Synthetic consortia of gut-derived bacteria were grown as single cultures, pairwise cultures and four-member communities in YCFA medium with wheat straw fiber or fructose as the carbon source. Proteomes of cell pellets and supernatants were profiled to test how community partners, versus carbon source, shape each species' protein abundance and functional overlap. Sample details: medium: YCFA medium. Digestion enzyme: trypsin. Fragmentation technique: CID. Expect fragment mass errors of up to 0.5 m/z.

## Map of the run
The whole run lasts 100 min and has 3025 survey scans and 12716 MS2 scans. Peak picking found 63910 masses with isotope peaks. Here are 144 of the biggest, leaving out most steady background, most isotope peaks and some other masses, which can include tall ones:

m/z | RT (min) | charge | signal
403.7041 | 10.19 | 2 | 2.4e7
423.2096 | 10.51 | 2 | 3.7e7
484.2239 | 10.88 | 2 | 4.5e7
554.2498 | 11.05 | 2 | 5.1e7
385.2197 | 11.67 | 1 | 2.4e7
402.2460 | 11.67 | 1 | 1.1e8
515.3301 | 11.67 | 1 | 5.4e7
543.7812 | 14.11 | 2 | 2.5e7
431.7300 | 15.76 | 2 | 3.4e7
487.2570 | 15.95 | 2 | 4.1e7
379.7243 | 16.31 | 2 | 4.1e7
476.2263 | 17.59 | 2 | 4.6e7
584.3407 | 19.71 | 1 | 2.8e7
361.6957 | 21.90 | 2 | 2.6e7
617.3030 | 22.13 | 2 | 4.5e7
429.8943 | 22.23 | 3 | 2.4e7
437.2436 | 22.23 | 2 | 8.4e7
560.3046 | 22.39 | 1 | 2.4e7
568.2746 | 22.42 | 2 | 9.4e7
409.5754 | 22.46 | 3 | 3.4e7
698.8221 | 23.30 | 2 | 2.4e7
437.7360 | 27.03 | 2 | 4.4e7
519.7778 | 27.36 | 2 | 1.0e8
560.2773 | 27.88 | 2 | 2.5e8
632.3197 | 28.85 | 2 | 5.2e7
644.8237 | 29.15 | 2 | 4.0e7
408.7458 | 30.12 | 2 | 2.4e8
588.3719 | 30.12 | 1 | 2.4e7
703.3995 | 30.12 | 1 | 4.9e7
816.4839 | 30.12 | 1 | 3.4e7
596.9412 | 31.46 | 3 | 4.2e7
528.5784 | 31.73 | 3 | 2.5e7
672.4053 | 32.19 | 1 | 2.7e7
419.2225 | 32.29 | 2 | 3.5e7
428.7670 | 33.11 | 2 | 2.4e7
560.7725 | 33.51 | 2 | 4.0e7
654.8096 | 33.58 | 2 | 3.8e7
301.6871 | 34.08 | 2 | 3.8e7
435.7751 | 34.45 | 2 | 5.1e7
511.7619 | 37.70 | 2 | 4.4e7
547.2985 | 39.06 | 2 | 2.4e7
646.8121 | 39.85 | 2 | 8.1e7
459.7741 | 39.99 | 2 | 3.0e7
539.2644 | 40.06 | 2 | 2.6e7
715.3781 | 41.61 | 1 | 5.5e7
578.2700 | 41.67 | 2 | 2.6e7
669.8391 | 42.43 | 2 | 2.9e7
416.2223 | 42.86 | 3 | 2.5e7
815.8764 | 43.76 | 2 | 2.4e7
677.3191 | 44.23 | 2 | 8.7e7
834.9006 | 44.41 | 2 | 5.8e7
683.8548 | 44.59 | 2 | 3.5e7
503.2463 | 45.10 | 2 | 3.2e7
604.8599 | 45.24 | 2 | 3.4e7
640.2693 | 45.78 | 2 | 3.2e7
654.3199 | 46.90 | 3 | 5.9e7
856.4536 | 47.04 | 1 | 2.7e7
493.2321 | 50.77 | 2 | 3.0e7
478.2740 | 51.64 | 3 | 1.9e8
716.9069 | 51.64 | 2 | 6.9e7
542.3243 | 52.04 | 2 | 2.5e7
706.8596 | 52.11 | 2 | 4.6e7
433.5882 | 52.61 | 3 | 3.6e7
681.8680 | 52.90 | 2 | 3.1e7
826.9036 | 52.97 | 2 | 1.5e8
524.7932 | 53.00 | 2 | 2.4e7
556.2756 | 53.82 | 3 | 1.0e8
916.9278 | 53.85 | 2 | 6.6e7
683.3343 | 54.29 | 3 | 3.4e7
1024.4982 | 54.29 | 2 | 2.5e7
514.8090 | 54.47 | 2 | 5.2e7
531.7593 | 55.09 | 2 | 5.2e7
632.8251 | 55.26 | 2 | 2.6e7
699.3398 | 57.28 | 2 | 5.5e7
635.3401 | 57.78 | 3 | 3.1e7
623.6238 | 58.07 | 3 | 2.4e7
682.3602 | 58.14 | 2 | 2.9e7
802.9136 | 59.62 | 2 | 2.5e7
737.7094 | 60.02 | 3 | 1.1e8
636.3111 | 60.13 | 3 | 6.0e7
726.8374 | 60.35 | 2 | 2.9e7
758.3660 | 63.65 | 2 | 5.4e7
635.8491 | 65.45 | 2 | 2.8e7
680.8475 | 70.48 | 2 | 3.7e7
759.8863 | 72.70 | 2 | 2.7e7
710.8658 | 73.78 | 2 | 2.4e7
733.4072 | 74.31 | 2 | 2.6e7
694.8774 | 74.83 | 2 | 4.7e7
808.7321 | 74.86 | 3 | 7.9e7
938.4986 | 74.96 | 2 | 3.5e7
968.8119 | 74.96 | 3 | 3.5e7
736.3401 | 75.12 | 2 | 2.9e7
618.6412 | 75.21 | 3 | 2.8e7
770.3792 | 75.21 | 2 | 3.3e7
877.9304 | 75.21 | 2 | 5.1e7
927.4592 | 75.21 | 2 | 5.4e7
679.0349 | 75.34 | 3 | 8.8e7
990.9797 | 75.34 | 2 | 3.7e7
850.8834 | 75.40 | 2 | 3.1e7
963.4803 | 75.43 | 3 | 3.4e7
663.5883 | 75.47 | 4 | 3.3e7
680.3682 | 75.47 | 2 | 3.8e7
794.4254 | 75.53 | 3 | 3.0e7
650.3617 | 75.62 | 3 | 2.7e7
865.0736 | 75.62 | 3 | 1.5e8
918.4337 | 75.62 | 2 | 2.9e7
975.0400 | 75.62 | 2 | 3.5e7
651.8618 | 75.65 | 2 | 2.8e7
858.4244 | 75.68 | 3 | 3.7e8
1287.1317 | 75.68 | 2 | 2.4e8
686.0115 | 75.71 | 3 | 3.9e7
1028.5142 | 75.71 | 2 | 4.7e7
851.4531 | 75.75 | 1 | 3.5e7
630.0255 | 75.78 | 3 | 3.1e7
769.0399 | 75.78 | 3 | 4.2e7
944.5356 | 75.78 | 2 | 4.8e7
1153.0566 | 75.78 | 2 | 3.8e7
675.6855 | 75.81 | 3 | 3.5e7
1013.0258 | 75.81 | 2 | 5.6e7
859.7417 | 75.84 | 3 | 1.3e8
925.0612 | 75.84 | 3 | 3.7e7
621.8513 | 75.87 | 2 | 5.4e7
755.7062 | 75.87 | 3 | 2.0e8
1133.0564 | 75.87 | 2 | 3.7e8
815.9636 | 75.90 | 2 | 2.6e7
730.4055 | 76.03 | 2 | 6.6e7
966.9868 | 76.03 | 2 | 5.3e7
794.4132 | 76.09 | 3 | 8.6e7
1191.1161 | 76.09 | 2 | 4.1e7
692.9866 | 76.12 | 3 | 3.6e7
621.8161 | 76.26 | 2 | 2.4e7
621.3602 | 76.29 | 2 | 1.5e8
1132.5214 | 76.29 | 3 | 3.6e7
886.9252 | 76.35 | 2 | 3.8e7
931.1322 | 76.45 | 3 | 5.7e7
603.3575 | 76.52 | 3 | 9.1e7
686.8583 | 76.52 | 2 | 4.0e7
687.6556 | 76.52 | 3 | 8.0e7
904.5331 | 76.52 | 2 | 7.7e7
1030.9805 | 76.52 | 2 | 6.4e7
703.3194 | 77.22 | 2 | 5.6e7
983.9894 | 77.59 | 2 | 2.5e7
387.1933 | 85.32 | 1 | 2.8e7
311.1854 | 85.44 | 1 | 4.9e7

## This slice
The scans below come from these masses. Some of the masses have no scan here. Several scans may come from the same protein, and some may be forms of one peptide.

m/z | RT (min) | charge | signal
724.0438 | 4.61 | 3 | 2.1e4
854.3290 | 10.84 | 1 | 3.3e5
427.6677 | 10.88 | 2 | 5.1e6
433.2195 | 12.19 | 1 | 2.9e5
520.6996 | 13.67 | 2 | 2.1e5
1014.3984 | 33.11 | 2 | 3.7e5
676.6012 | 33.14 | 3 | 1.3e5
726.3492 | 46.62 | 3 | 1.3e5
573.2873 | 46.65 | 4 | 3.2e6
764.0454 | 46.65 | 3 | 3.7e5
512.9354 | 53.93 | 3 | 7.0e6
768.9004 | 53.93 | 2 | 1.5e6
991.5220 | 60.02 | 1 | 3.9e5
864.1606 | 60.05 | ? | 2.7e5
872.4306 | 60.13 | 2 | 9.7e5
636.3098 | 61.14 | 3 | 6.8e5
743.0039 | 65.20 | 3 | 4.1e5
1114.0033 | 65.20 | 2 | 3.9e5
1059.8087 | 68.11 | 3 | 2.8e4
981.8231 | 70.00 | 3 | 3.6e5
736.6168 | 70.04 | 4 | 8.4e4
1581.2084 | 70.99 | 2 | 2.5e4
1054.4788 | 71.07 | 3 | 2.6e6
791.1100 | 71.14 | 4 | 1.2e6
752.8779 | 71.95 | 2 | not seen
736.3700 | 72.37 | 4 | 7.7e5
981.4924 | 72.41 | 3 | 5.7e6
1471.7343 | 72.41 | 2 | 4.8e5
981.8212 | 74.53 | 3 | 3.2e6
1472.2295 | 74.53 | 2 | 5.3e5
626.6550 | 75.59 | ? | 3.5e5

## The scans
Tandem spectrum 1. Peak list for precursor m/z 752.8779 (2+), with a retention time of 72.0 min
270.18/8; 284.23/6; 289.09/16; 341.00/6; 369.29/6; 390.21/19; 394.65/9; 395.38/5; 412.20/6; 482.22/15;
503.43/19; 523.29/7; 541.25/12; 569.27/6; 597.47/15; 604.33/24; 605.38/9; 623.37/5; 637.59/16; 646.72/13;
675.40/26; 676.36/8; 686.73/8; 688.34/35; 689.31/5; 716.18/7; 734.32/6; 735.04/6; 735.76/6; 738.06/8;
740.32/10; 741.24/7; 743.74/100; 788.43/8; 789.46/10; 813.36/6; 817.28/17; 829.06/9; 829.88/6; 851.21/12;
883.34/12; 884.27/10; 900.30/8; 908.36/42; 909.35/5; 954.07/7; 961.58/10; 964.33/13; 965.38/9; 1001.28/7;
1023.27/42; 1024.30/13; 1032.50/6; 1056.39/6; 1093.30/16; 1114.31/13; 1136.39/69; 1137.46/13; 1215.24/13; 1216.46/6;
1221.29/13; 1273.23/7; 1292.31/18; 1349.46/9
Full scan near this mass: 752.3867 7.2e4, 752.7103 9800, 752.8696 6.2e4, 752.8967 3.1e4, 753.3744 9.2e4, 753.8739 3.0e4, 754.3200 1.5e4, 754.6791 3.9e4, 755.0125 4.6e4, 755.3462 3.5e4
Putative peptide: LVGVLDGYFEQGAH
Estimated confidence: 0.99
From: Formate acetyltransferase (SAMN02745229_02783, A0A1M5ZWD1, Butyrivibrio fibrisolvens)
Fragment annotation: 270.18 = b3, 284.23 = y3, 341.00 = a4, 369.29 = b4, 412.20 = y4, 482.22 = b5, 541.25 = y5, 569.27 = a6, 597.47 = b6, 646.72 = y12^2+, 688.34 = y6, 689.31 = y6 iso1, 743.74 = precursor-H2O^2+, 817.28 = b8, 851.21 = y7, 908.36 = y8, 909.35 = y8 iso1, 964.33 = b9, 965.38 = b9 iso1, 1023.27 = y9, 1024.30 = y9 iso1, 1093.30 = b10, 1136.39 = y10, 1137.46 = y10 iso1, 1221.29 = b11, 1292.31 = y12, 1349.46 = b13

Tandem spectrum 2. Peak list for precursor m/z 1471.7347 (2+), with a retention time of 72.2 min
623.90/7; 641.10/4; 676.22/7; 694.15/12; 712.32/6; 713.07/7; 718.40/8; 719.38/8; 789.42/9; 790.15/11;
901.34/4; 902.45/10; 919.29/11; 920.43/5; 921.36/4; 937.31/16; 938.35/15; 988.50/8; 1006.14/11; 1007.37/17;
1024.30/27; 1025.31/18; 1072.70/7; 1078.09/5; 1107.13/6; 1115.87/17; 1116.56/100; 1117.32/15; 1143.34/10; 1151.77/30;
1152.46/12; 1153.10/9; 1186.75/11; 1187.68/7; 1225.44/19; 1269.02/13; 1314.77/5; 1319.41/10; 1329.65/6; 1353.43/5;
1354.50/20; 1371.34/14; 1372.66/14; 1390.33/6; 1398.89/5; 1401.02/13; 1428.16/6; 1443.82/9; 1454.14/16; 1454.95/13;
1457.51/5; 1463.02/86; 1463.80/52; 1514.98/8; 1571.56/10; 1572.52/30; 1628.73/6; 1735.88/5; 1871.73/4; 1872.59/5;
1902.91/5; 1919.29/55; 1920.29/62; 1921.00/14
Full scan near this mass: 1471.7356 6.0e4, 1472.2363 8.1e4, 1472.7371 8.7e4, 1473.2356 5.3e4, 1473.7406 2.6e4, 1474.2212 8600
Putative peptide: AAYTSFAPGASPSYGAEQNGLLASLNSVAK
Estimated confidence: 0.99
From: Formate acetyltransferase (SAMN02745229_02783, A0A1M5ZWD1, Butyrivibrio fibrisolvens)
Fragment annotation: 641.10 = b6, 694.15 = b7-H2O, 712.32 = b7, 718.40 = y7, 789.42 = y8, 902.45 = y9, 919.29 = b10-H2O, 920.43 = b10-H2O iso1, 937.31 = b10, 1024.30 = b11, 1025.31 = b11 iso1, 1072.70 = y11, 1107.13 = y23-H2O^2+, 1116.56 = y23^2+, 1151.77 = y24^2+, 1186.75 = y12, 1187.68 = y12 iso1, 1225.44 = y25^2+, 1269.02 = y26^2+, 1314.77 = y13, 1319.41 = y27^2+, 1353.43 = b14-H2O, 1371.34 = b14, 1401.02 = y28^2+, 1443.82 = y14, 1463.02 = precursor-H2O^2+, 1571.56 = y16, 1628.73 = b17, 1919.29 = y19, 1920.29 = y19 iso1

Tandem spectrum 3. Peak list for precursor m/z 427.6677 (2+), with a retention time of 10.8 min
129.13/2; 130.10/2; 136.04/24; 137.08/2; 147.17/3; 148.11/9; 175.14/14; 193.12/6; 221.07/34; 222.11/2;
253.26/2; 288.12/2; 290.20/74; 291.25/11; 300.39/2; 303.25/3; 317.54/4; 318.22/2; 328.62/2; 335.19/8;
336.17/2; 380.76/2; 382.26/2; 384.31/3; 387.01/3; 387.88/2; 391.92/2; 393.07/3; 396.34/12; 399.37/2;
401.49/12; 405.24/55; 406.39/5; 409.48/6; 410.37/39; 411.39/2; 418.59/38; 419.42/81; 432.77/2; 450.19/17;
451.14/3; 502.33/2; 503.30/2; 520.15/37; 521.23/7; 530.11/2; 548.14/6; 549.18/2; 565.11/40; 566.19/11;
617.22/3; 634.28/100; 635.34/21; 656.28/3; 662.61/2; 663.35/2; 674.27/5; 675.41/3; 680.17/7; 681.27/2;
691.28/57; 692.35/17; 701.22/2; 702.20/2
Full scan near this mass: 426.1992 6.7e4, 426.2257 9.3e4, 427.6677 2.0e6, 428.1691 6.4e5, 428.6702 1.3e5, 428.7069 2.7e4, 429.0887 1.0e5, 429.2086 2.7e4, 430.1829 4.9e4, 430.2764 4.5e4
Putative peptide: YGNDDDR
Estimated confidence: 0.99
From: Formate acetyltransferase (SAMN02745229_02783, A0A1M5ZWD1, Butyrivibrio fibrisolvens)
Fragment annotation: 175.14 = y1, 193.12 = a2, 221.07 = b2, 290.20 = y2, 335.19 = b3, 405.24 = y3, 406.39 = y3 iso1, 418.59 = precursor-H2O^2+, 450.19 = b4, 451.14 = b4 iso1, 520.15 = y4, 521.23 = y4 iso1, 548.14 = b5-NH3, 549.18 = b5-NH3 iso1, 565.11 = b5, 566.19 = b5 iso1, 617.22 = y5-NH3, 634.28 = y5, 635.34 = y5 iso1, 674.27 = y6-NH3, 675.41 = y6-NH3 iso1, 680.17 = b6, 681.27 = b6 iso1, 691.28 = y6, 692.35 = y6 iso1

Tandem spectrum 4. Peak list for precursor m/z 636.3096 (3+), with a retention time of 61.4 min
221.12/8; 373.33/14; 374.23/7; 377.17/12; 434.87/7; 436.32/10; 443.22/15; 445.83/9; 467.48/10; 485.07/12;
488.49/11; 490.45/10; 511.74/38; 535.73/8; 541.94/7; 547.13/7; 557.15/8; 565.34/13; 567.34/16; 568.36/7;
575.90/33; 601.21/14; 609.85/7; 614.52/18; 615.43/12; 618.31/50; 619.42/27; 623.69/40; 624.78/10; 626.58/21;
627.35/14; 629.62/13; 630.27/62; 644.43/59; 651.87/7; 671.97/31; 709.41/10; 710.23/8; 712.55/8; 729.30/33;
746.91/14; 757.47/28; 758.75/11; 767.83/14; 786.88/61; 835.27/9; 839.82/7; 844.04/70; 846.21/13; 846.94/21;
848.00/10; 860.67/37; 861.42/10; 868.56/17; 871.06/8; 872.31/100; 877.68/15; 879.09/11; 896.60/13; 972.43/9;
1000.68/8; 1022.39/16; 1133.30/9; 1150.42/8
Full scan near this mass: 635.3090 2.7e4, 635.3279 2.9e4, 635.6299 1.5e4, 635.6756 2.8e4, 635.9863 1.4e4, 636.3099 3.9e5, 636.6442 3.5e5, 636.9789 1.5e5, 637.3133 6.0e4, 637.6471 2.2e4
Putative peptide: YGNDDDRADQIGVDLLK
Estimated confidence: 0.99
From: Formate acetyltransferase (SAMN02745229_02783, A0A1M5ZWD1, Butyrivibrio fibrisolvens)
Fragment annotation: 221.12 = b2, 373.33 = y3, 443.22 = y8^2+, 488.49 = y4, 511.74 = b9^2+, 547.13 = b5-H2O, 565.34 = b5, 575.90 = b10^2+, 614.52 = y11^2+, 630.27 = precursor-H2O^3+, 644.43 = y6, 651.87 = b12-H2O^2+, 671.97 = y12^2+, 729.30 = y13^2+, 757.47 = y7, 767.83 = b14^2+, 786.88 = y14^2+, 844.04 = y15^2+, 872.31 = y16^2+, 1000.68 = y9, 1022.39 = b9, 1150.42 = b10

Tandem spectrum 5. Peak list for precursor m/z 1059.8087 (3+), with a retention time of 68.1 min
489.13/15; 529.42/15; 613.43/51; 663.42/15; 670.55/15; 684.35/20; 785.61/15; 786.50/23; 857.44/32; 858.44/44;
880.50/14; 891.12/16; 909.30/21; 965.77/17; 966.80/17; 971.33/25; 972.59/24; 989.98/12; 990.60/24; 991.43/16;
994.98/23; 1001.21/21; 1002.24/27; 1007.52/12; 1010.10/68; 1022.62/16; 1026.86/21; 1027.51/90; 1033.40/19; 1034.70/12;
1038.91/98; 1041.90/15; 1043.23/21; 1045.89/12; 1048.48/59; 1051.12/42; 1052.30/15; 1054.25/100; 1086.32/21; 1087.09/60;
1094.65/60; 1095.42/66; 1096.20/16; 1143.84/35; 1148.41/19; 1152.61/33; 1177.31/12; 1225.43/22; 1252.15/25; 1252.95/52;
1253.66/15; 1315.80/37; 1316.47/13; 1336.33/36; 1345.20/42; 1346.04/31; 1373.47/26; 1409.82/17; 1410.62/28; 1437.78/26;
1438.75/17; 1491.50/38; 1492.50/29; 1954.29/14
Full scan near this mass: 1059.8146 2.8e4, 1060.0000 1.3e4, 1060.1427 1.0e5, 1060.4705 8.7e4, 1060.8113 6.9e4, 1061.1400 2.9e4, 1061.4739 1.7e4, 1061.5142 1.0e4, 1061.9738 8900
Putative peptide: VPYEWSLDGISNTQTM(ox)NPASLGHDDEER
Estimated confidence: 0.99
From: Formate acetyltransferase (SAMN02745229_02783, A0A1M5ZWD1, Butyrivibrio fibrisolvens)
Fragment annotation: 489.13 = b4, 529.42 = y9^2+, 613.43 = y11^2+, 663.42 = y5, 670.55 = y12^2+, 857.44 = y7, 858.44 = y15^2+, 909.30 = y16^2+, 965.77 = y17^2+, 972.59 = b8-H2O, 990.60 = b8, 991.43 = b8 iso1, 1026.86 = y27^3+, 1054.25 = precursor-H2O^3+, 1094.65 = y20^2+, 1095.42 = b20-H2O^2+, 1225.43 = y11, 1252.15 = y23^2+, 1315.80 = b24^2+, 1345.20 = y24^2+, 1373.47 = b25^2+, 1409.82 = y25^2+, 1437.78 = b26^2+, 1491.50 = y26^2+

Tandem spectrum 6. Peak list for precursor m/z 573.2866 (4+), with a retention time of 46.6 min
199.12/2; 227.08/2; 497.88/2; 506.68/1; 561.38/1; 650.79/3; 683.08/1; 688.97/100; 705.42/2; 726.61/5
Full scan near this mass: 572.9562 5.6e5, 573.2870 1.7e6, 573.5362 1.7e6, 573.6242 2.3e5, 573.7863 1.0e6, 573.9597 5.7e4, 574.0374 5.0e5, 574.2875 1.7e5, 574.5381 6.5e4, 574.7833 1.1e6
Putative peptide: LIDAM(ox)EHPEKPEYANFTIR
Estimated confidence: 0.60
Also possible: other (confidence 0.40)
From: Formate acetyltransferase (SAMN02745229_02783, A0A1M5ZWD1, Butyrivibrio fibrisolvens), if the peptide is right
Fragment annotation: 199.12 = a2, 227.08 = b2, 688.97 = y17^3+ or b6, 726.61 = y18^3+

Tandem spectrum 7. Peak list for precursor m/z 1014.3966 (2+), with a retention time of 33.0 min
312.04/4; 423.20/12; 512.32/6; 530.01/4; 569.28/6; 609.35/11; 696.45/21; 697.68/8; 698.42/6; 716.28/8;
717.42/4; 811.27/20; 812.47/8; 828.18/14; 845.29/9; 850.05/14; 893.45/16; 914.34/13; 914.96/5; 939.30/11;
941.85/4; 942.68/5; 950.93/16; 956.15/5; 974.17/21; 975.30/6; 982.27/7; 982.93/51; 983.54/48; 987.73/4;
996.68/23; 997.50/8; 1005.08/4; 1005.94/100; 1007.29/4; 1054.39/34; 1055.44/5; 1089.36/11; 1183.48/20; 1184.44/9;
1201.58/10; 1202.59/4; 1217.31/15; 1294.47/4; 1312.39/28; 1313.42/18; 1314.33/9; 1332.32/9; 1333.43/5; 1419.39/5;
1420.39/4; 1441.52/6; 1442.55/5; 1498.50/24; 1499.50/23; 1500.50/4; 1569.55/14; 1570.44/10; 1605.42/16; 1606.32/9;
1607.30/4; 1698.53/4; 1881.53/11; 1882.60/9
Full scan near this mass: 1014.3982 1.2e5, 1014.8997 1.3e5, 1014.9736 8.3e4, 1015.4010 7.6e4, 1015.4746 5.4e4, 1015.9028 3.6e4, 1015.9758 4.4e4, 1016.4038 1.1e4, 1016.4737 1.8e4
Putative peptide: EAEEAGEEEDQDSGEFEK
Estimated confidence: 0.99
From: DUF4367 domain-containing protein (SAMN02745229_03984, A0A1M6FWX0, Butyrivibrio fibrisolvens)
Fragment annotation: 312.04 = b3-H2O, 423.20 = y3, 512.32 = b5-H2O, 530.01 = b5, 569.28 = b6-H2O, 609.35 = y5, 696.45 = y6, 698.42 = b7-H2O, 716.28 = b7, 717.42 = b7 iso1, 811.27 = y7, 845.29 = b8, 850.05 = y15^2+, 914.34 = y16^2+, 939.30 = y8, 956.15 = b9-H2O, 974.17 = b9, 975.30 = b9 iso1, 1054.39 = y9, 1055.44 = y9 iso1, 1089.36 = b10, 1183.48 = y10, 1184.44 = y10 iso1, 1217.31 = b11, 1294.47 = y11-H2O, 1312.39 = y11, 1313.42 = y11 iso1, 1332.32 = b12, 1333.43 = b12 iso1, 1419.39 = b13, 1420.39 = b13 iso1, 1441.52 = y12, 1442.55 = y12 iso1, 1498.50 = y13, 1499.50 = y13 iso1, 1569.55 = y14, 1570.44 = y14 iso1, 1605.42 = b15, 1606.32 = b15 iso1, 1698.53 = y15, 1881.53 = b17, 1882.60 = b17 iso1

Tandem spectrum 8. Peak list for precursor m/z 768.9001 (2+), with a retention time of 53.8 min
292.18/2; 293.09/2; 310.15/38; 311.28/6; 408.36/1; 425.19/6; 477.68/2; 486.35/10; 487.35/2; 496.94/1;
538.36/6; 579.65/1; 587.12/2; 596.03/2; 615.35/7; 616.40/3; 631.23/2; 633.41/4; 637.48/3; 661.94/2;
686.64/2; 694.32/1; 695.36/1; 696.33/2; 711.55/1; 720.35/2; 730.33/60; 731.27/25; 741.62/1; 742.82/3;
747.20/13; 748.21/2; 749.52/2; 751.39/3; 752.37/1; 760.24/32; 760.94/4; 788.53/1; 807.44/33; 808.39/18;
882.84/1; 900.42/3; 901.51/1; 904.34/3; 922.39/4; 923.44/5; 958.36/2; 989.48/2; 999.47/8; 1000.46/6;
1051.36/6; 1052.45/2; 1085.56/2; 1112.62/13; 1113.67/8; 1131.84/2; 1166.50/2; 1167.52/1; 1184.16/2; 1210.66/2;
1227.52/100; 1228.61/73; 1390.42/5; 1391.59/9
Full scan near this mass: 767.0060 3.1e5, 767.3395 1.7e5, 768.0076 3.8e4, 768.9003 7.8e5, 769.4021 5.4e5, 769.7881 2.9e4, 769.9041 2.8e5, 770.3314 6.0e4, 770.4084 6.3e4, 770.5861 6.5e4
Putative peptide: TIRDEN(deam)GLVIDYK
Estimated confidence: 0.98
From: Formate acetyltransferase (SAMN02745229_02783, A0A1M5ZWD1, Butyrivibrio fibrisolvens)
Fragment annotation: 292.18 = y2-H2O, 310.15 = y2, 425.19 = y3, 486.35 = b4, 487.35 = b4 iso1, 538.36 = y4, 615.35 = b5, 616.40 = b5 iso1, 637.48 = y5, 661.94 = y11^2+, 730.33 = b6, 731.27 = b6 iso1, 760.24 = precursor-H2O^2+, 807.44 = y7, 808.39 = y7 iso1, 900.42 = b8, 901.51 = b8 iso1, 904.34 = y8-H2O, 922.39 = y8, 999.47 = b9, 1000.46 = b9 iso1, 1051.36 = y9, 1052.45 = y9 iso1, 1112.62 = b10, 1113.67 = b10 iso1, 1166.50 = y10, 1167.52 = y10 iso1, 1227.52 = b11, 1228.61 = b11 iso1

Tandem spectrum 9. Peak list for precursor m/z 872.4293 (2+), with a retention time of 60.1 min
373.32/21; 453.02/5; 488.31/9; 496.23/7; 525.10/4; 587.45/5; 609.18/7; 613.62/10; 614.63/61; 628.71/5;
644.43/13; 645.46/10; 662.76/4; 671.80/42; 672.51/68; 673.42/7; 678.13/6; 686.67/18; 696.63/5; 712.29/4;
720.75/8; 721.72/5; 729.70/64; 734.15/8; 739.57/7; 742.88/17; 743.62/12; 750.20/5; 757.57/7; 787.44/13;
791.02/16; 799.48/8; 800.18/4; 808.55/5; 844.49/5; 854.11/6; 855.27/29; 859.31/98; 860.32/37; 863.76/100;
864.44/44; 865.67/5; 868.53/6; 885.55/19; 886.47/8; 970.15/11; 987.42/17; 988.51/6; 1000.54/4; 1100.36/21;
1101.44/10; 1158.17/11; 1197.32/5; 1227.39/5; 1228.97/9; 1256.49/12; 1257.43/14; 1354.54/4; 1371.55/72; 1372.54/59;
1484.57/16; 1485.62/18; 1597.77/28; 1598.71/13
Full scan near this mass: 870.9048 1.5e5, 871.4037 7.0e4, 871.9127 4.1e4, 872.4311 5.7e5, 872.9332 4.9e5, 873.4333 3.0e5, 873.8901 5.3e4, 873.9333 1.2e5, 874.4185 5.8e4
Relative to scan 4, the neutral mass is about 163.06 Da lighter. The peaks in common include scan 4's y3, y4, y6, y7, y9, y11^2+, y12^2+ and y13^2+. Moved by the same mass: that scan's b9 to 859.31 (b8 here), b10 to 987.42 (b9 here).
Putative peptide: GNDDDRADQIGVDLLK
Estimated confidence: 0.99
From: Formate acetyltransferase (SAMN02745229_02783, A0A1M5ZWD1, Butyrivibrio fibrisolvens)
Fragment annotation: 373.32 = y3, 488.31 = y4, 587.45 = y5, 614.63 = y11^2+, 644.43 = y6, 671.80 = y12^2+, 729.70 = y13^2+, 739.57 = y7-H2O, 742.88 = b14^2+, 757.57 = y7, 799.48 = b15^2+, 859.31 = b8, 860.32 = b8 iso1, 863.76 = precursor-H2O^2+, 868.53 = y8-NH3, 885.55 = y8, 886.47 = y8 iso1, 987.42 = b9, 988.51 = b9 iso1, 1000.54 = y9, 1100.36 = b10, 1101.44 = b10 iso1, 1256.49 = b12, 1354.54 = b13-NH3, 1371.55 = b13, 1372.54 = b13 iso1, 1484.57 = b14, 1485.62 = b14 iso1, 1597.77 = b15, 1598.71 = b15 iso1

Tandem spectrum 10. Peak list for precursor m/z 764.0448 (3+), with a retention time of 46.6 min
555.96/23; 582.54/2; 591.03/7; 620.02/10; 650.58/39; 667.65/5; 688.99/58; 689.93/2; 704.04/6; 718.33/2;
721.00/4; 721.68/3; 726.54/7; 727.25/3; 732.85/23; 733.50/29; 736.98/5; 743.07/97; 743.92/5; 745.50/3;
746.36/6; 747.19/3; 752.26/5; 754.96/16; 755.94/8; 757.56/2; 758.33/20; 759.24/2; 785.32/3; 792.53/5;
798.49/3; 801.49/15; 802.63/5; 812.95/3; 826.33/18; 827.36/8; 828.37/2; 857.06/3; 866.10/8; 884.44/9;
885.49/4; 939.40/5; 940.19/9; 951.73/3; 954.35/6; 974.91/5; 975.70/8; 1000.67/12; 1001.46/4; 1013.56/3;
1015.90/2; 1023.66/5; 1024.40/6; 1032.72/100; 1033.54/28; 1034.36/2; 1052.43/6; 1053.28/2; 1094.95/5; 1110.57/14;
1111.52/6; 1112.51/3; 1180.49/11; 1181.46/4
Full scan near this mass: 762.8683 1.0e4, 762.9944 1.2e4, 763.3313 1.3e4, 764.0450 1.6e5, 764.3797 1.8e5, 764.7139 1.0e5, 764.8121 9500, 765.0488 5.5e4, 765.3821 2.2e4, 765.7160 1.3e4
Putative peptide: LIDAM(ox)EHPEKPEYANFTIR
Estimated confidence: 0.99
From: Formate acetyltransferase (SAMN02745229_02783, A0A1M5ZWD1, Butyrivibrio fibrisolvens)
Fragment annotation: 555.96 = y9^2+, 620.02 = y10^2+, 650.58 = y16^3+, 688.99 = y17^3+, 732.85 = y12^2+, 758.33 = precursor-H2O^3+, 785.32 = b13^2+, 801.49 = y13^2+, 826.33 = b7, 827.36 = b7 iso1, 884.44 = y7, 885.49 = y7 iso1, 939.40 = y15^2+, 974.91 = y16^2+, 1013.56 = y8, 1032.72 = y17^2+, 1052.43 = b9, 1053.28 = b9 iso1, 1110.57 = y9, 1111.52 = y9 iso1, 1180.49 = b10, 1181.46 = b10 iso1

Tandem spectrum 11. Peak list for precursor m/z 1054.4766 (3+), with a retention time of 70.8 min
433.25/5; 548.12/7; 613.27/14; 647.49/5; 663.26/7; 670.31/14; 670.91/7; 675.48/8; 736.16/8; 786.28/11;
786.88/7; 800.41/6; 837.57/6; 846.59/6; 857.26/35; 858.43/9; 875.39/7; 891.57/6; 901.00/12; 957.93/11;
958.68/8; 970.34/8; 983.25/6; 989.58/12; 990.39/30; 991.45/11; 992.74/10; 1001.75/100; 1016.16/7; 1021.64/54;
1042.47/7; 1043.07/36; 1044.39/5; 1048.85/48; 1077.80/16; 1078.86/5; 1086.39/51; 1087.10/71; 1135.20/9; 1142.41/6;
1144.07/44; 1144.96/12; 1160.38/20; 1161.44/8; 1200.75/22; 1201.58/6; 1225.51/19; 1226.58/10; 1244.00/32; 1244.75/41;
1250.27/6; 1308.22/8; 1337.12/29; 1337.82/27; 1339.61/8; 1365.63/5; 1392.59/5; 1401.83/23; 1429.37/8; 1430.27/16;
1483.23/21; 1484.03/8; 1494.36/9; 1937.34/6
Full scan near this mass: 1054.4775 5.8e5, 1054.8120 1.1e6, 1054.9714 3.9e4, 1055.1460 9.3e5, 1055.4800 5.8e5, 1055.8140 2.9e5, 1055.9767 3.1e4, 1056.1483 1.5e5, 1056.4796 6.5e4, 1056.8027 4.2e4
Relative to scan 5, this peptide measures about 16.00 Da lighter. The peaks in common include scan 5's b8, y5, y7, y11, y11^2+ and y12^2+. Moved by the same mass, divided by the ion's charge: that scan's y16^2+ to 901.00, y17^2+ to 957.93, y20^2+ to 1086.39, y23^2+ to 1244.00, y24^2+ to 1337.12.
Putative peptide: VPYEWSLDGISNTQTMNPASLGHDDEER
Estimated confidence: 0.99
From: Formate acetyltransferase (SAMN02745229_02783, A0A1M5ZWD1, Butyrivibrio fibrisolvens)
Fragment annotation: 433.25 = y3, 548.12 = y4, 613.27 = y11^2+, 663.26 = y5, 670.31 = y12^2+, 675.48 = b5, 736.16 = y13^2+, 786.28 = y14^2+, 800.41 = y6, 837.57 = b15-H2O^2+, 846.59 = b15^2+, 857.26 = y7, 858.43 = y7 iso1, 875.39 = b7, 901.00 = y16^2+, 957.93 = y17^2+, 970.34 = y8, 990.39 = b8, 991.45 = b8 iso1, 992.74 = y18-H2O^2+ or y18-NH3^2+, 1001.75 = y18^2+, 1021.64 = y27^3+, 1077.80 = y20-H2O^2+ or y20-NH3^2+, 1086.39 = y20^2+, 1135.20 = y21-H2O^2+, 1142.41 = b10-H2O, 1144.07 = y21^2+, 1160.38 = b10, 1161.44 = b10 iso1, 1200.75 = y22^2+, 1225.51 = y11, 1226.58 = y11 iso1, 1244.00 = y23^2+, 1250.27 = b23^2+, 1337.12 = y24^2+, 1339.61 = y12, 1392.59 = y25-H2O^2+, 1401.83 = y25^2+, 1483.23 = y26^2+, 1494.36 = b27^2+

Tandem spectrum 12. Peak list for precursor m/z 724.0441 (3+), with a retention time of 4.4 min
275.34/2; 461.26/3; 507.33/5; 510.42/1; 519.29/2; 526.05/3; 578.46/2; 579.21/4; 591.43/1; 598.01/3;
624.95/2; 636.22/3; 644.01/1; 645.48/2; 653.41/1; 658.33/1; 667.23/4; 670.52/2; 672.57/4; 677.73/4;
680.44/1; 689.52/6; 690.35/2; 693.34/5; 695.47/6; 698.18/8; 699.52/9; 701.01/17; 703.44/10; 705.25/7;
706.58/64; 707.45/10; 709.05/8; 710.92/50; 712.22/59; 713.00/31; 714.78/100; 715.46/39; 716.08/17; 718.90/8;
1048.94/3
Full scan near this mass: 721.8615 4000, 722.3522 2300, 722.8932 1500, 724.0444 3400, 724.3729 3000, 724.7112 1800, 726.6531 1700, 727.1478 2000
Putative peptide: not identified

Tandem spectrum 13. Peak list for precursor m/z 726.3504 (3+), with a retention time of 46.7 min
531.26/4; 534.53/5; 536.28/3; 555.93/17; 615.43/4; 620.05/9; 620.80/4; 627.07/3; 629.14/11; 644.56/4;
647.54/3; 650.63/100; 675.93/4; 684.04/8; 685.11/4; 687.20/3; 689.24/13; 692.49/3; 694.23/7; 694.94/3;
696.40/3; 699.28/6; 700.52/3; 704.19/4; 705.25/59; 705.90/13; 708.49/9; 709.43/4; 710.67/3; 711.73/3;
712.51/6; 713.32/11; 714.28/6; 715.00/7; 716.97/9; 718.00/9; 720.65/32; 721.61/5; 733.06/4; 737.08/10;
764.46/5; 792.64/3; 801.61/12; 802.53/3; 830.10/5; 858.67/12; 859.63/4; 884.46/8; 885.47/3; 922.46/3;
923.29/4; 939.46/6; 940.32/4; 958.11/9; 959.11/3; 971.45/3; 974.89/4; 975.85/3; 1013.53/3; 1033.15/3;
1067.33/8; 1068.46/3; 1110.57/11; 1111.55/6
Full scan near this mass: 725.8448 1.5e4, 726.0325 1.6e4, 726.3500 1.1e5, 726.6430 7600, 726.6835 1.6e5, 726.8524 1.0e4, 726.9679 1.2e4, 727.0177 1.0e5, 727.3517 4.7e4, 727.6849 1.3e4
Compared with scan 10, this peptide measures about 113.08 Da lighter. Recurring here: scan 10's y7, y8, y9, y9^2+, y10^2+, y13^2+ and y16^3+. Shifted by that mass: that scan's b7 to 713.32 (b6 here).
Putative peptide: IDAM(ox)EHPEKPEYANFTIR
Estimated confidence: 0.99
From: Formate acetyltransferase (SAMN02745229_02783, A0A1M5ZWD1, Butyrivibrio fibrisolvens)
Fragment annotation: 536.28 = y4, 555.93 = y9^2+, 620.05 = y10^2+, 650.63 = y16^3+, 713.32 = b6, 714.28 = b6 iso1, 720.65 = precursor-H2O^3+, 801.61 = y13^2+, 884.46 = y7, 885.47 = y7 iso1, 1013.53 = y8, 1110.57 = y9, 1111.55 = y9 iso1

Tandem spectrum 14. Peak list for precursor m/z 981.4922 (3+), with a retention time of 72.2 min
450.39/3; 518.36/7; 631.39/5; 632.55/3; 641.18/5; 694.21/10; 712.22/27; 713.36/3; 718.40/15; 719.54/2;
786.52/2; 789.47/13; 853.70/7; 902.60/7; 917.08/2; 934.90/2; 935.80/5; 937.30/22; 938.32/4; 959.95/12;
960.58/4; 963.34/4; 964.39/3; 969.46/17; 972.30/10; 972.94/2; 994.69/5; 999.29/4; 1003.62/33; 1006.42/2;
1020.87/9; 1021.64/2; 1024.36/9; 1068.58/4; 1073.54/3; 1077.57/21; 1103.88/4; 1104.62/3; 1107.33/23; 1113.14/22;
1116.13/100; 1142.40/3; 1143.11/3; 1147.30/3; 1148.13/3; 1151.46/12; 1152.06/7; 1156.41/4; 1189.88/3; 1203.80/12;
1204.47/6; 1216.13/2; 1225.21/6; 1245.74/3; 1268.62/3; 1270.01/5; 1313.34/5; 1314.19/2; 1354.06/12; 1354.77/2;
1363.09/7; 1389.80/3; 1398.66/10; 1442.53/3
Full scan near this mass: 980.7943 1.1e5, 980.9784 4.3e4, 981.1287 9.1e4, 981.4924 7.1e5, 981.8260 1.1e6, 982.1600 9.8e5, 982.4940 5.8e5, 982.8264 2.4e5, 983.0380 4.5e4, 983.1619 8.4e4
The same neutral mass as scan 2, at another charge and at about the same time. Recurring here: scan 2's b10, b11, y7, y8, y23^2+, y24^2+, y25^2+ and y26^2+.
Putative peptide: AAYTSFAPGASPSYGAEQNGLLASLNSVAK
Estimated confidence: 0.90
From: Formate acetyltransferase (SAMN02745229_02783, A0A1M5ZWD1, Butyrivibrio fibrisolvens)
Fragment annotation: 518.36 = y5, 631.39 = y6, 641.18 = b6, 694.21 = b7-H2O, 712.22 = b7, 713.36 = b7 iso1, 718.40 = y7, 719.54 = y7 iso1, 786.52 = y16^2+, 789.47 = y8, 937.30 = b10, 938.32 = b10 iso1, 959.95 = y19^2+, 1003.62 = y20^2+, 1006.42 = b11-H2O, 1020.87 = b21^2+, 1024.36 = b11, 1077.57 = b22^2+, 1107.33 = y23-H2O^2+, 1113.14 = b23^2+, 1116.13 = y23^2+, 1151.46 = y24^2+, 1225.21 = y25^2+, 1268.62 = y26^2+, 1354.06 = b28-H2O^2+, 1398.66 = b29^2+

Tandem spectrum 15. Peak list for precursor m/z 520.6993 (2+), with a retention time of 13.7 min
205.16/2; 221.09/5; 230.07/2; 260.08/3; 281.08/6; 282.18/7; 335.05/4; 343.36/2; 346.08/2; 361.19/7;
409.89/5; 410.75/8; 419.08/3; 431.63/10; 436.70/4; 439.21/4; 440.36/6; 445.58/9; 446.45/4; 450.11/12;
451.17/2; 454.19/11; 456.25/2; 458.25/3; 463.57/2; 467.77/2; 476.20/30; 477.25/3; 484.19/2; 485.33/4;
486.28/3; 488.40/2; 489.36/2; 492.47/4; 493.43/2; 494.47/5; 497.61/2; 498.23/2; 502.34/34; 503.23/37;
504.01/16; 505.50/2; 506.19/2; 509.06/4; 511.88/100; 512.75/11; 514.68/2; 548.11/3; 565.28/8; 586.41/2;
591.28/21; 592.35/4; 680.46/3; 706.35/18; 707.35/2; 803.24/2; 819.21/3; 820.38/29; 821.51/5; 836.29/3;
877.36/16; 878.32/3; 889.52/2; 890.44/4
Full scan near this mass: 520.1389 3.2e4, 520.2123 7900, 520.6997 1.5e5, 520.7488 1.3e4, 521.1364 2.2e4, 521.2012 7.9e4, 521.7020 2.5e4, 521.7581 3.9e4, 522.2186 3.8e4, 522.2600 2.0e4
Compared with scan 3, the neutral mass is about 186.06 Da heavier. Recurring here: scan 3's b2, b4 and b5. Shifted by that mass: that scan's y1 to 361.19 (y3 here), y2 to 476.20 (y4 here), y3 to 591.28 (y5 here), y4 to 706.35 (y6 here), y5 to 820.38 (y7 here).
Putative peptide: YGNDDDRAD
Estimated confidence: 0.99
From: Formate acetyltransferase (SAMN02745229_02783, A0A1M5ZWD1, Butyrivibrio fibrisolvens)
Fragment annotation: 221.09 = b2, 361.19 = y3, 410.75 = y7^2+, 439.21 = y8^2+, 450.11 = b4, 451.17 = b4 iso1, 454.19 = b8^2+, 458.25 = y4-H2O, 476.20 = y4, 477.25 = y4 iso1, 511.88 = precursor-H2O^2+, 548.11 = b5-NH3, 565.28 = b5, 591.28 = y5, 592.35 = y5 iso1, 706.35 = y6, 707.35 = y6 iso1, 819.21 = b7-NH3, 820.38 = y7, 821.51 = y7 iso1, 836.29 = b7, 877.36 = y8, 878.32 = y8 iso1, 890.44 = b8-NH3

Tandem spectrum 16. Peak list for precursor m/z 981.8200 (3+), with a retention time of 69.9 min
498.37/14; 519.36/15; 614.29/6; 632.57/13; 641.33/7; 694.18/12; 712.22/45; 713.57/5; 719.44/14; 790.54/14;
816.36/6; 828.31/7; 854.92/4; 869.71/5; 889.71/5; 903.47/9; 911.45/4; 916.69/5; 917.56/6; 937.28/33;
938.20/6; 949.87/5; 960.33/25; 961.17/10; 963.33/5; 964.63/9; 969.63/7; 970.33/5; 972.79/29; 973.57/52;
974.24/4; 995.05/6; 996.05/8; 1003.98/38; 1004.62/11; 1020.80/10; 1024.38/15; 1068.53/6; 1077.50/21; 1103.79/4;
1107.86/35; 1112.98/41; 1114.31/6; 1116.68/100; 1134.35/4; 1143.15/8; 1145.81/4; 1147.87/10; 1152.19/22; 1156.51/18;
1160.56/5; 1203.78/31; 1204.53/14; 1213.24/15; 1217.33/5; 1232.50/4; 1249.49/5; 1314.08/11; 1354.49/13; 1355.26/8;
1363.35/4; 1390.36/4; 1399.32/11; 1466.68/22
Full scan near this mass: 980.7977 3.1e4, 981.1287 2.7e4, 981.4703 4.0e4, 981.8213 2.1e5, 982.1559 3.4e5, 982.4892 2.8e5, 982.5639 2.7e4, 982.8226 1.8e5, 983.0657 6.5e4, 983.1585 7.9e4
Compared with scan 2, the neutral mass is about 0.98 Da heavier. Recurring here: scan 2's b6, b7, b10, b11, y23^2+ and y24^2+.
Putative peptide: AAYTSFAPGASPSYGAEQNGLLASLN(deam)SVAK
Estimated confidence: 0.85
Also possible: other (confidence 0.15)
From: Formate acetyltransferase (SAMN02745229_02783, A0A1M5ZWD1, Butyrivibrio fibrisolvens)
Fragment annotation: 519.36 = y5, 614.29 = y6-H2O, 632.57 = y6, 641.33 = b6, 712.22 = b7, 719.44 = y7, 790.54 = y8, 903.47 = y9, 937.28 = b10, 938.20 = b10 iso1, 960.33 = y19^2+, 964.63 = b20^2+, 995.05 = y20-H2O^2+, 1003.98 = y20^2+, 1024.38 = b11, 1077.50 = b22^2+, 1112.98 = b23^2+, 1116.68 = y23^2+, 1143.15 = y24-H2O^2+, 1147.87 = b24-H2O^2+, 1152.19 = y24^2+, 1156.51 = b24^2+, 1213.24 = b25^2+, 1314.08 = b27^2+, 1390.36 = b29-H2O^2+, 1399.32 = b29^2+

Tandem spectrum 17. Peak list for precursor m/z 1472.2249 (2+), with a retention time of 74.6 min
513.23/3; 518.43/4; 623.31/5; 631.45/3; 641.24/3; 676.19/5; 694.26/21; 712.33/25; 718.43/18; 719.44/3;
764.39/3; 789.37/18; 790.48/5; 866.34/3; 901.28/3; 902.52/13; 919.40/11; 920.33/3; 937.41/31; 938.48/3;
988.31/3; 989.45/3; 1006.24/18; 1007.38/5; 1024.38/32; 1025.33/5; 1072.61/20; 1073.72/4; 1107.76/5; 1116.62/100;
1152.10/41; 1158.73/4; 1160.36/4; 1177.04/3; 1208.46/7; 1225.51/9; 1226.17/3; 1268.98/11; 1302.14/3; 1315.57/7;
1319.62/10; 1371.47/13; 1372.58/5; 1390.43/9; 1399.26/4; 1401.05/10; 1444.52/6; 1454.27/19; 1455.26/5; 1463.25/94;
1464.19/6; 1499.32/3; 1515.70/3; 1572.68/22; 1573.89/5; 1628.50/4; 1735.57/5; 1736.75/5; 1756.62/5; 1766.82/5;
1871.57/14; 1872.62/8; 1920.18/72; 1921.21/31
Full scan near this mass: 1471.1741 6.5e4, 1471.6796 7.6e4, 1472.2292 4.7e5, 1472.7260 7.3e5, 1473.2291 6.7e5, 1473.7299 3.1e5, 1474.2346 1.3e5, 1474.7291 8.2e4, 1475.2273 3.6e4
Same neutral mass as scan 16, in a different charge state, but 5 min later. A modification may sit on another residue here, which would move the fragments between the two sites. Shared peaks include that scan's b6, b7, b10, b11, y23^2+ and y24^2+.
Putative peptide: AAYTSFAPGASPSYGAEQN(deam)GLLASLNSVAK
Estimated confidence: 0.98
From: Formate acetyltransferase (SAMN02745229_02783, A0A1M5ZWD1, Butyrivibrio fibrisolvens)
Fragment annotation: 518.43 = y5, 623.31 = b6-H2O, 631.45 = y6, 641.24 = b6, 694.26 = b7-H2O, 712.33 = b7, 718.43 = y7, 719.44 = y7 iso1, 789.37 = y8, 790.48 = y8 iso1, 866.34 = b9, 902.52 = y9, 919.40 = b10-H2O, 920.33 = b10-H2O iso1, 937.41 = b10, 938.48 = b10 iso1, 1006.24 = b11-H2O, 1007.38 = b11-H2O iso1, 1024.38 = b11, 1025.33 = b11 iso1, 1072.61 = y11, 1073.72 = y11 iso1, 1116.62 = y23^2+, 1152.10 = y24^2+, 1208.46 = b13, 1225.51 = y25^2+, 1268.98 = y26^2+, 1315.57 = y13, 1319.62 = y27^2+, 1371.47 = b14, 1372.58 = b14 iso1, 1401.05 = y28^2+, 1463.25 = precursor-H2O^2+, 1515.70 = y15, 1572.68 = y16, 1628.50 = b17, 1756.62 = b18, 1871.57 = b19, 1872.62 = b19 iso1, 1920.18 = y19, 1921.21 = y19 iso1

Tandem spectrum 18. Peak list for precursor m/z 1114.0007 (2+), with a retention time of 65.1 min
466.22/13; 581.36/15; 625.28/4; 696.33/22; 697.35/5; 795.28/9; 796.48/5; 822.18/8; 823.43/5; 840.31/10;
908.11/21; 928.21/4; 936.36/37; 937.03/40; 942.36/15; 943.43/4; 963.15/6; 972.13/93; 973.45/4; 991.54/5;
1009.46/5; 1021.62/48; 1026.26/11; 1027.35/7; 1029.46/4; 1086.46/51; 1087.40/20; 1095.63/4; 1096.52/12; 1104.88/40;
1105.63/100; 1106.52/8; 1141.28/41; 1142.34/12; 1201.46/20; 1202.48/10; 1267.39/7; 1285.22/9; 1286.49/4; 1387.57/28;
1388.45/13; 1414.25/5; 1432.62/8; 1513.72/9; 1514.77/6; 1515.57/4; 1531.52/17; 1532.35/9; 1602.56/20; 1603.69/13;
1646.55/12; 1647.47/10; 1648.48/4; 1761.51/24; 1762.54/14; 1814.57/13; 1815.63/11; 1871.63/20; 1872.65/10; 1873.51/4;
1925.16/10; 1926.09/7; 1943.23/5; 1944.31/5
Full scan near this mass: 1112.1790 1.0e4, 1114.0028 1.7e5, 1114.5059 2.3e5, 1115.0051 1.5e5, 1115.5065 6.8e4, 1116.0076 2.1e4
Putative peptide: GQVAGPDSQWDGSFVDDYGVK
Estimated confidence: 0.99
From: DUF4367 domain-containing protein (SAMN02745229_03984, A0A1M6FWX0, Butyrivibrio fibrisolvens)
Fragment annotation: 466.22 = y4, 581.36 = y5, 625.28 = b7, 696.33 = y6, 697.35 = y6 iso1, 795.28 = y7, 796.48 = y7 iso1, 822.18 = b9-H2O, 840.31 = b9, 908.11 = y16^2+, 936.36 = y17^2+, 942.36 = y8, 943.43 = y8 iso1, 972.13 = y18^2+, 1009.46 = b10-NH3, 1021.62 = y19^2+, 1026.26 = b10, 1027.35 = b10 iso1, 1029.46 = y9, 1086.46 = y10, 1087.40 = y10 iso1, 1104.88 = precursor-H2O^2+, 1141.28 = b11, 1142.34 = b11 iso1, 1201.46 = y11, 1202.48 = y11 iso1, 1267.39 = b13-H2O, 1285.22 = b13, 1387.57 = y12, 1388.45 = y12 iso1, 1432.62 = b14, 1513.72 = b15-H2O, 1514.77 = b15-H2O iso1, 1531.52 = b15, 1532.35 = b15 iso1, 1602.56 = y14, 1603.69 = y14 iso1, 1646.55 = b16, 1647.47 = b16 iso1, 1761.51 = b17, 1762.54 = b17 iso1, 1814.57 = y16, 1815.63 = y16 iso1, 1871.63 = y17, 1872.65 = y17 iso1

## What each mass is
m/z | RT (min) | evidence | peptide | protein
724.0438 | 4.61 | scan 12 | unknown | -
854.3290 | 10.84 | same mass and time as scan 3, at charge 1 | YGNDDDR | Formate acetyltransferase (A0A1M5ZWD1)
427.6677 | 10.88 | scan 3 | YGNDDDR | Formate acetyltransferase (A0A1M5ZWD1)
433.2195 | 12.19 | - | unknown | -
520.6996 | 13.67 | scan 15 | YGNDDDRAD | Formate acetyltransferase (A0A1M5ZWD1)
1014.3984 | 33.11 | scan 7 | EAEEAGEEEDQDSGEFEK | DUF4367 domain-containing protein (A0A1M6FWX0)
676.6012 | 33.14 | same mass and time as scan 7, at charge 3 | EAEEAGEEEDQDSGEFEK | DUF4367 domain-containing protein (A0A1M6FWX0)
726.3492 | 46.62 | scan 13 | IDAM(ox)EHPEKPEYANFTIR | Formate acetyltransferase (A0A1M5ZWD1)
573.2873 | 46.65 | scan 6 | LIDAM(ox)EHPEKPEYANFTIR (uncertain) | Formate acetyltransferase (A0A1M5ZWD1), if the peptide is right
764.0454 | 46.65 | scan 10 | LIDAM(ox)EHPEKPEYANFTIR | Formate acetyltransferase (A0A1M5ZWD1)
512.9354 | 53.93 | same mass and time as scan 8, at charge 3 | TIRDEN(deam)GLVIDYK | Formate acetyltransferase (A0A1M5ZWD1)
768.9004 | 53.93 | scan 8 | TIRDEN(deam)GLVIDYK | Formate acetyltransferase (A0A1M5ZWD1)
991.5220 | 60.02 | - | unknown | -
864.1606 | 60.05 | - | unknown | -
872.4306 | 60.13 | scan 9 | GNDDDRADQIGVDLLK | Formate acetyltransferase (A0A1M5ZWD1)
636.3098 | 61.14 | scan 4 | YGNDDDRADQIGVDLLK | Formate acetyltransferase (A0A1M5ZWD1)
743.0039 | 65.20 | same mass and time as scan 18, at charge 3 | GQVAGPDSQWDGSFVDDYGVK | DUF4367 domain-containing protein (A0A1M6FWX0)
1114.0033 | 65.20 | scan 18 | GQVAGPDSQWDGSFVDDYGVK | DUF4367 domain-containing protein (A0A1M6FWX0)
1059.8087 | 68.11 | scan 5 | VPYEWSLDGISNTQTM(ox)NPASLGHDDEER | Formate acetyltransferase (A0A1M5ZWD1)
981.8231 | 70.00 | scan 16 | AAYTSFAPGASPSYGAEQNGLLASLN(deam)SVAK | Formate acetyltransferase (A0A1M5ZWD1)
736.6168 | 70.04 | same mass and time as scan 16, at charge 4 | AAYTSFAPGASPSYGAEQNGLLASLN(deam)SVAK | Formate acetyltransferase (A0A1M5ZWD1)
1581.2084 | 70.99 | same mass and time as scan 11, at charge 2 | VPYEWSLDGISNTQTMNPASLGHDDEER | Formate acetyltransferase (A0A1M5ZWD1)
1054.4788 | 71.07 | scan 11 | VPYEWSLDGISNTQTMNPASLGHDDEER | Formate acetyltransferase (A0A1M5ZWD1)
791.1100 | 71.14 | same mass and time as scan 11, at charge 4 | VPYEWSLDGISNTQTMNPASLGHDDEER | Formate acetyltransferase (A0A1M5ZWD1)
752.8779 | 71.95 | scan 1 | LVGVLDGYFEQGAH | Formate acetyltransferase (A0A1M5ZWD1)
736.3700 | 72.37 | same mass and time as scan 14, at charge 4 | AAYTSFAPGASPSYGAEQNGLLASLNSVAK | Formate acetyltransferase (A0A1M5ZWD1)
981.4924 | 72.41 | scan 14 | AAYTSFAPGASPSYGAEQNGLLASLNSVAK | Formate acetyltransferase (A0A1M5ZWD1)
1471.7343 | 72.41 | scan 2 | AAYTSFAPGASPSYGAEQNGLLASLNSVAK | Formate acetyltransferase (A0A1M5ZWD1)
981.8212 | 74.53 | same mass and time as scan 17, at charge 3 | AAYTSFAPGASPSYGAEQN(deam)GLLASLNSVAK | Formate acetyltransferase (A0A1M5ZWD1)
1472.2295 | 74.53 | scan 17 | AAYTSFAPGASPSYGAEQN(deam)GLLASLNSVAK | Formate acetyltransferase (A0A1M5ZWD1)
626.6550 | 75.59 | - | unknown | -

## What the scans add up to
- Scans 1, 2, 3, 4, 5, 8, 9, 10, 11, 13, 14, 15, 16 and 17: 10 peptides of Formate acetyltransferase (SAMN02745229_02783, A0A1M5ZWD1, Butyrivibrio fibrisolvens). These scans cover residues 554-566, 574-590, 632-689, 693-706 and 718-736 of its 764 residues. Scan 6 may belong here too.
- Scans 7 and 18: 2 peptides of DUF4367 domain-containing protein (SAMN02745229_03984, A0A1M6FWX0, Butyrivibrio fibrisolvens). These scans cover residues 57-95 of its 418 residues.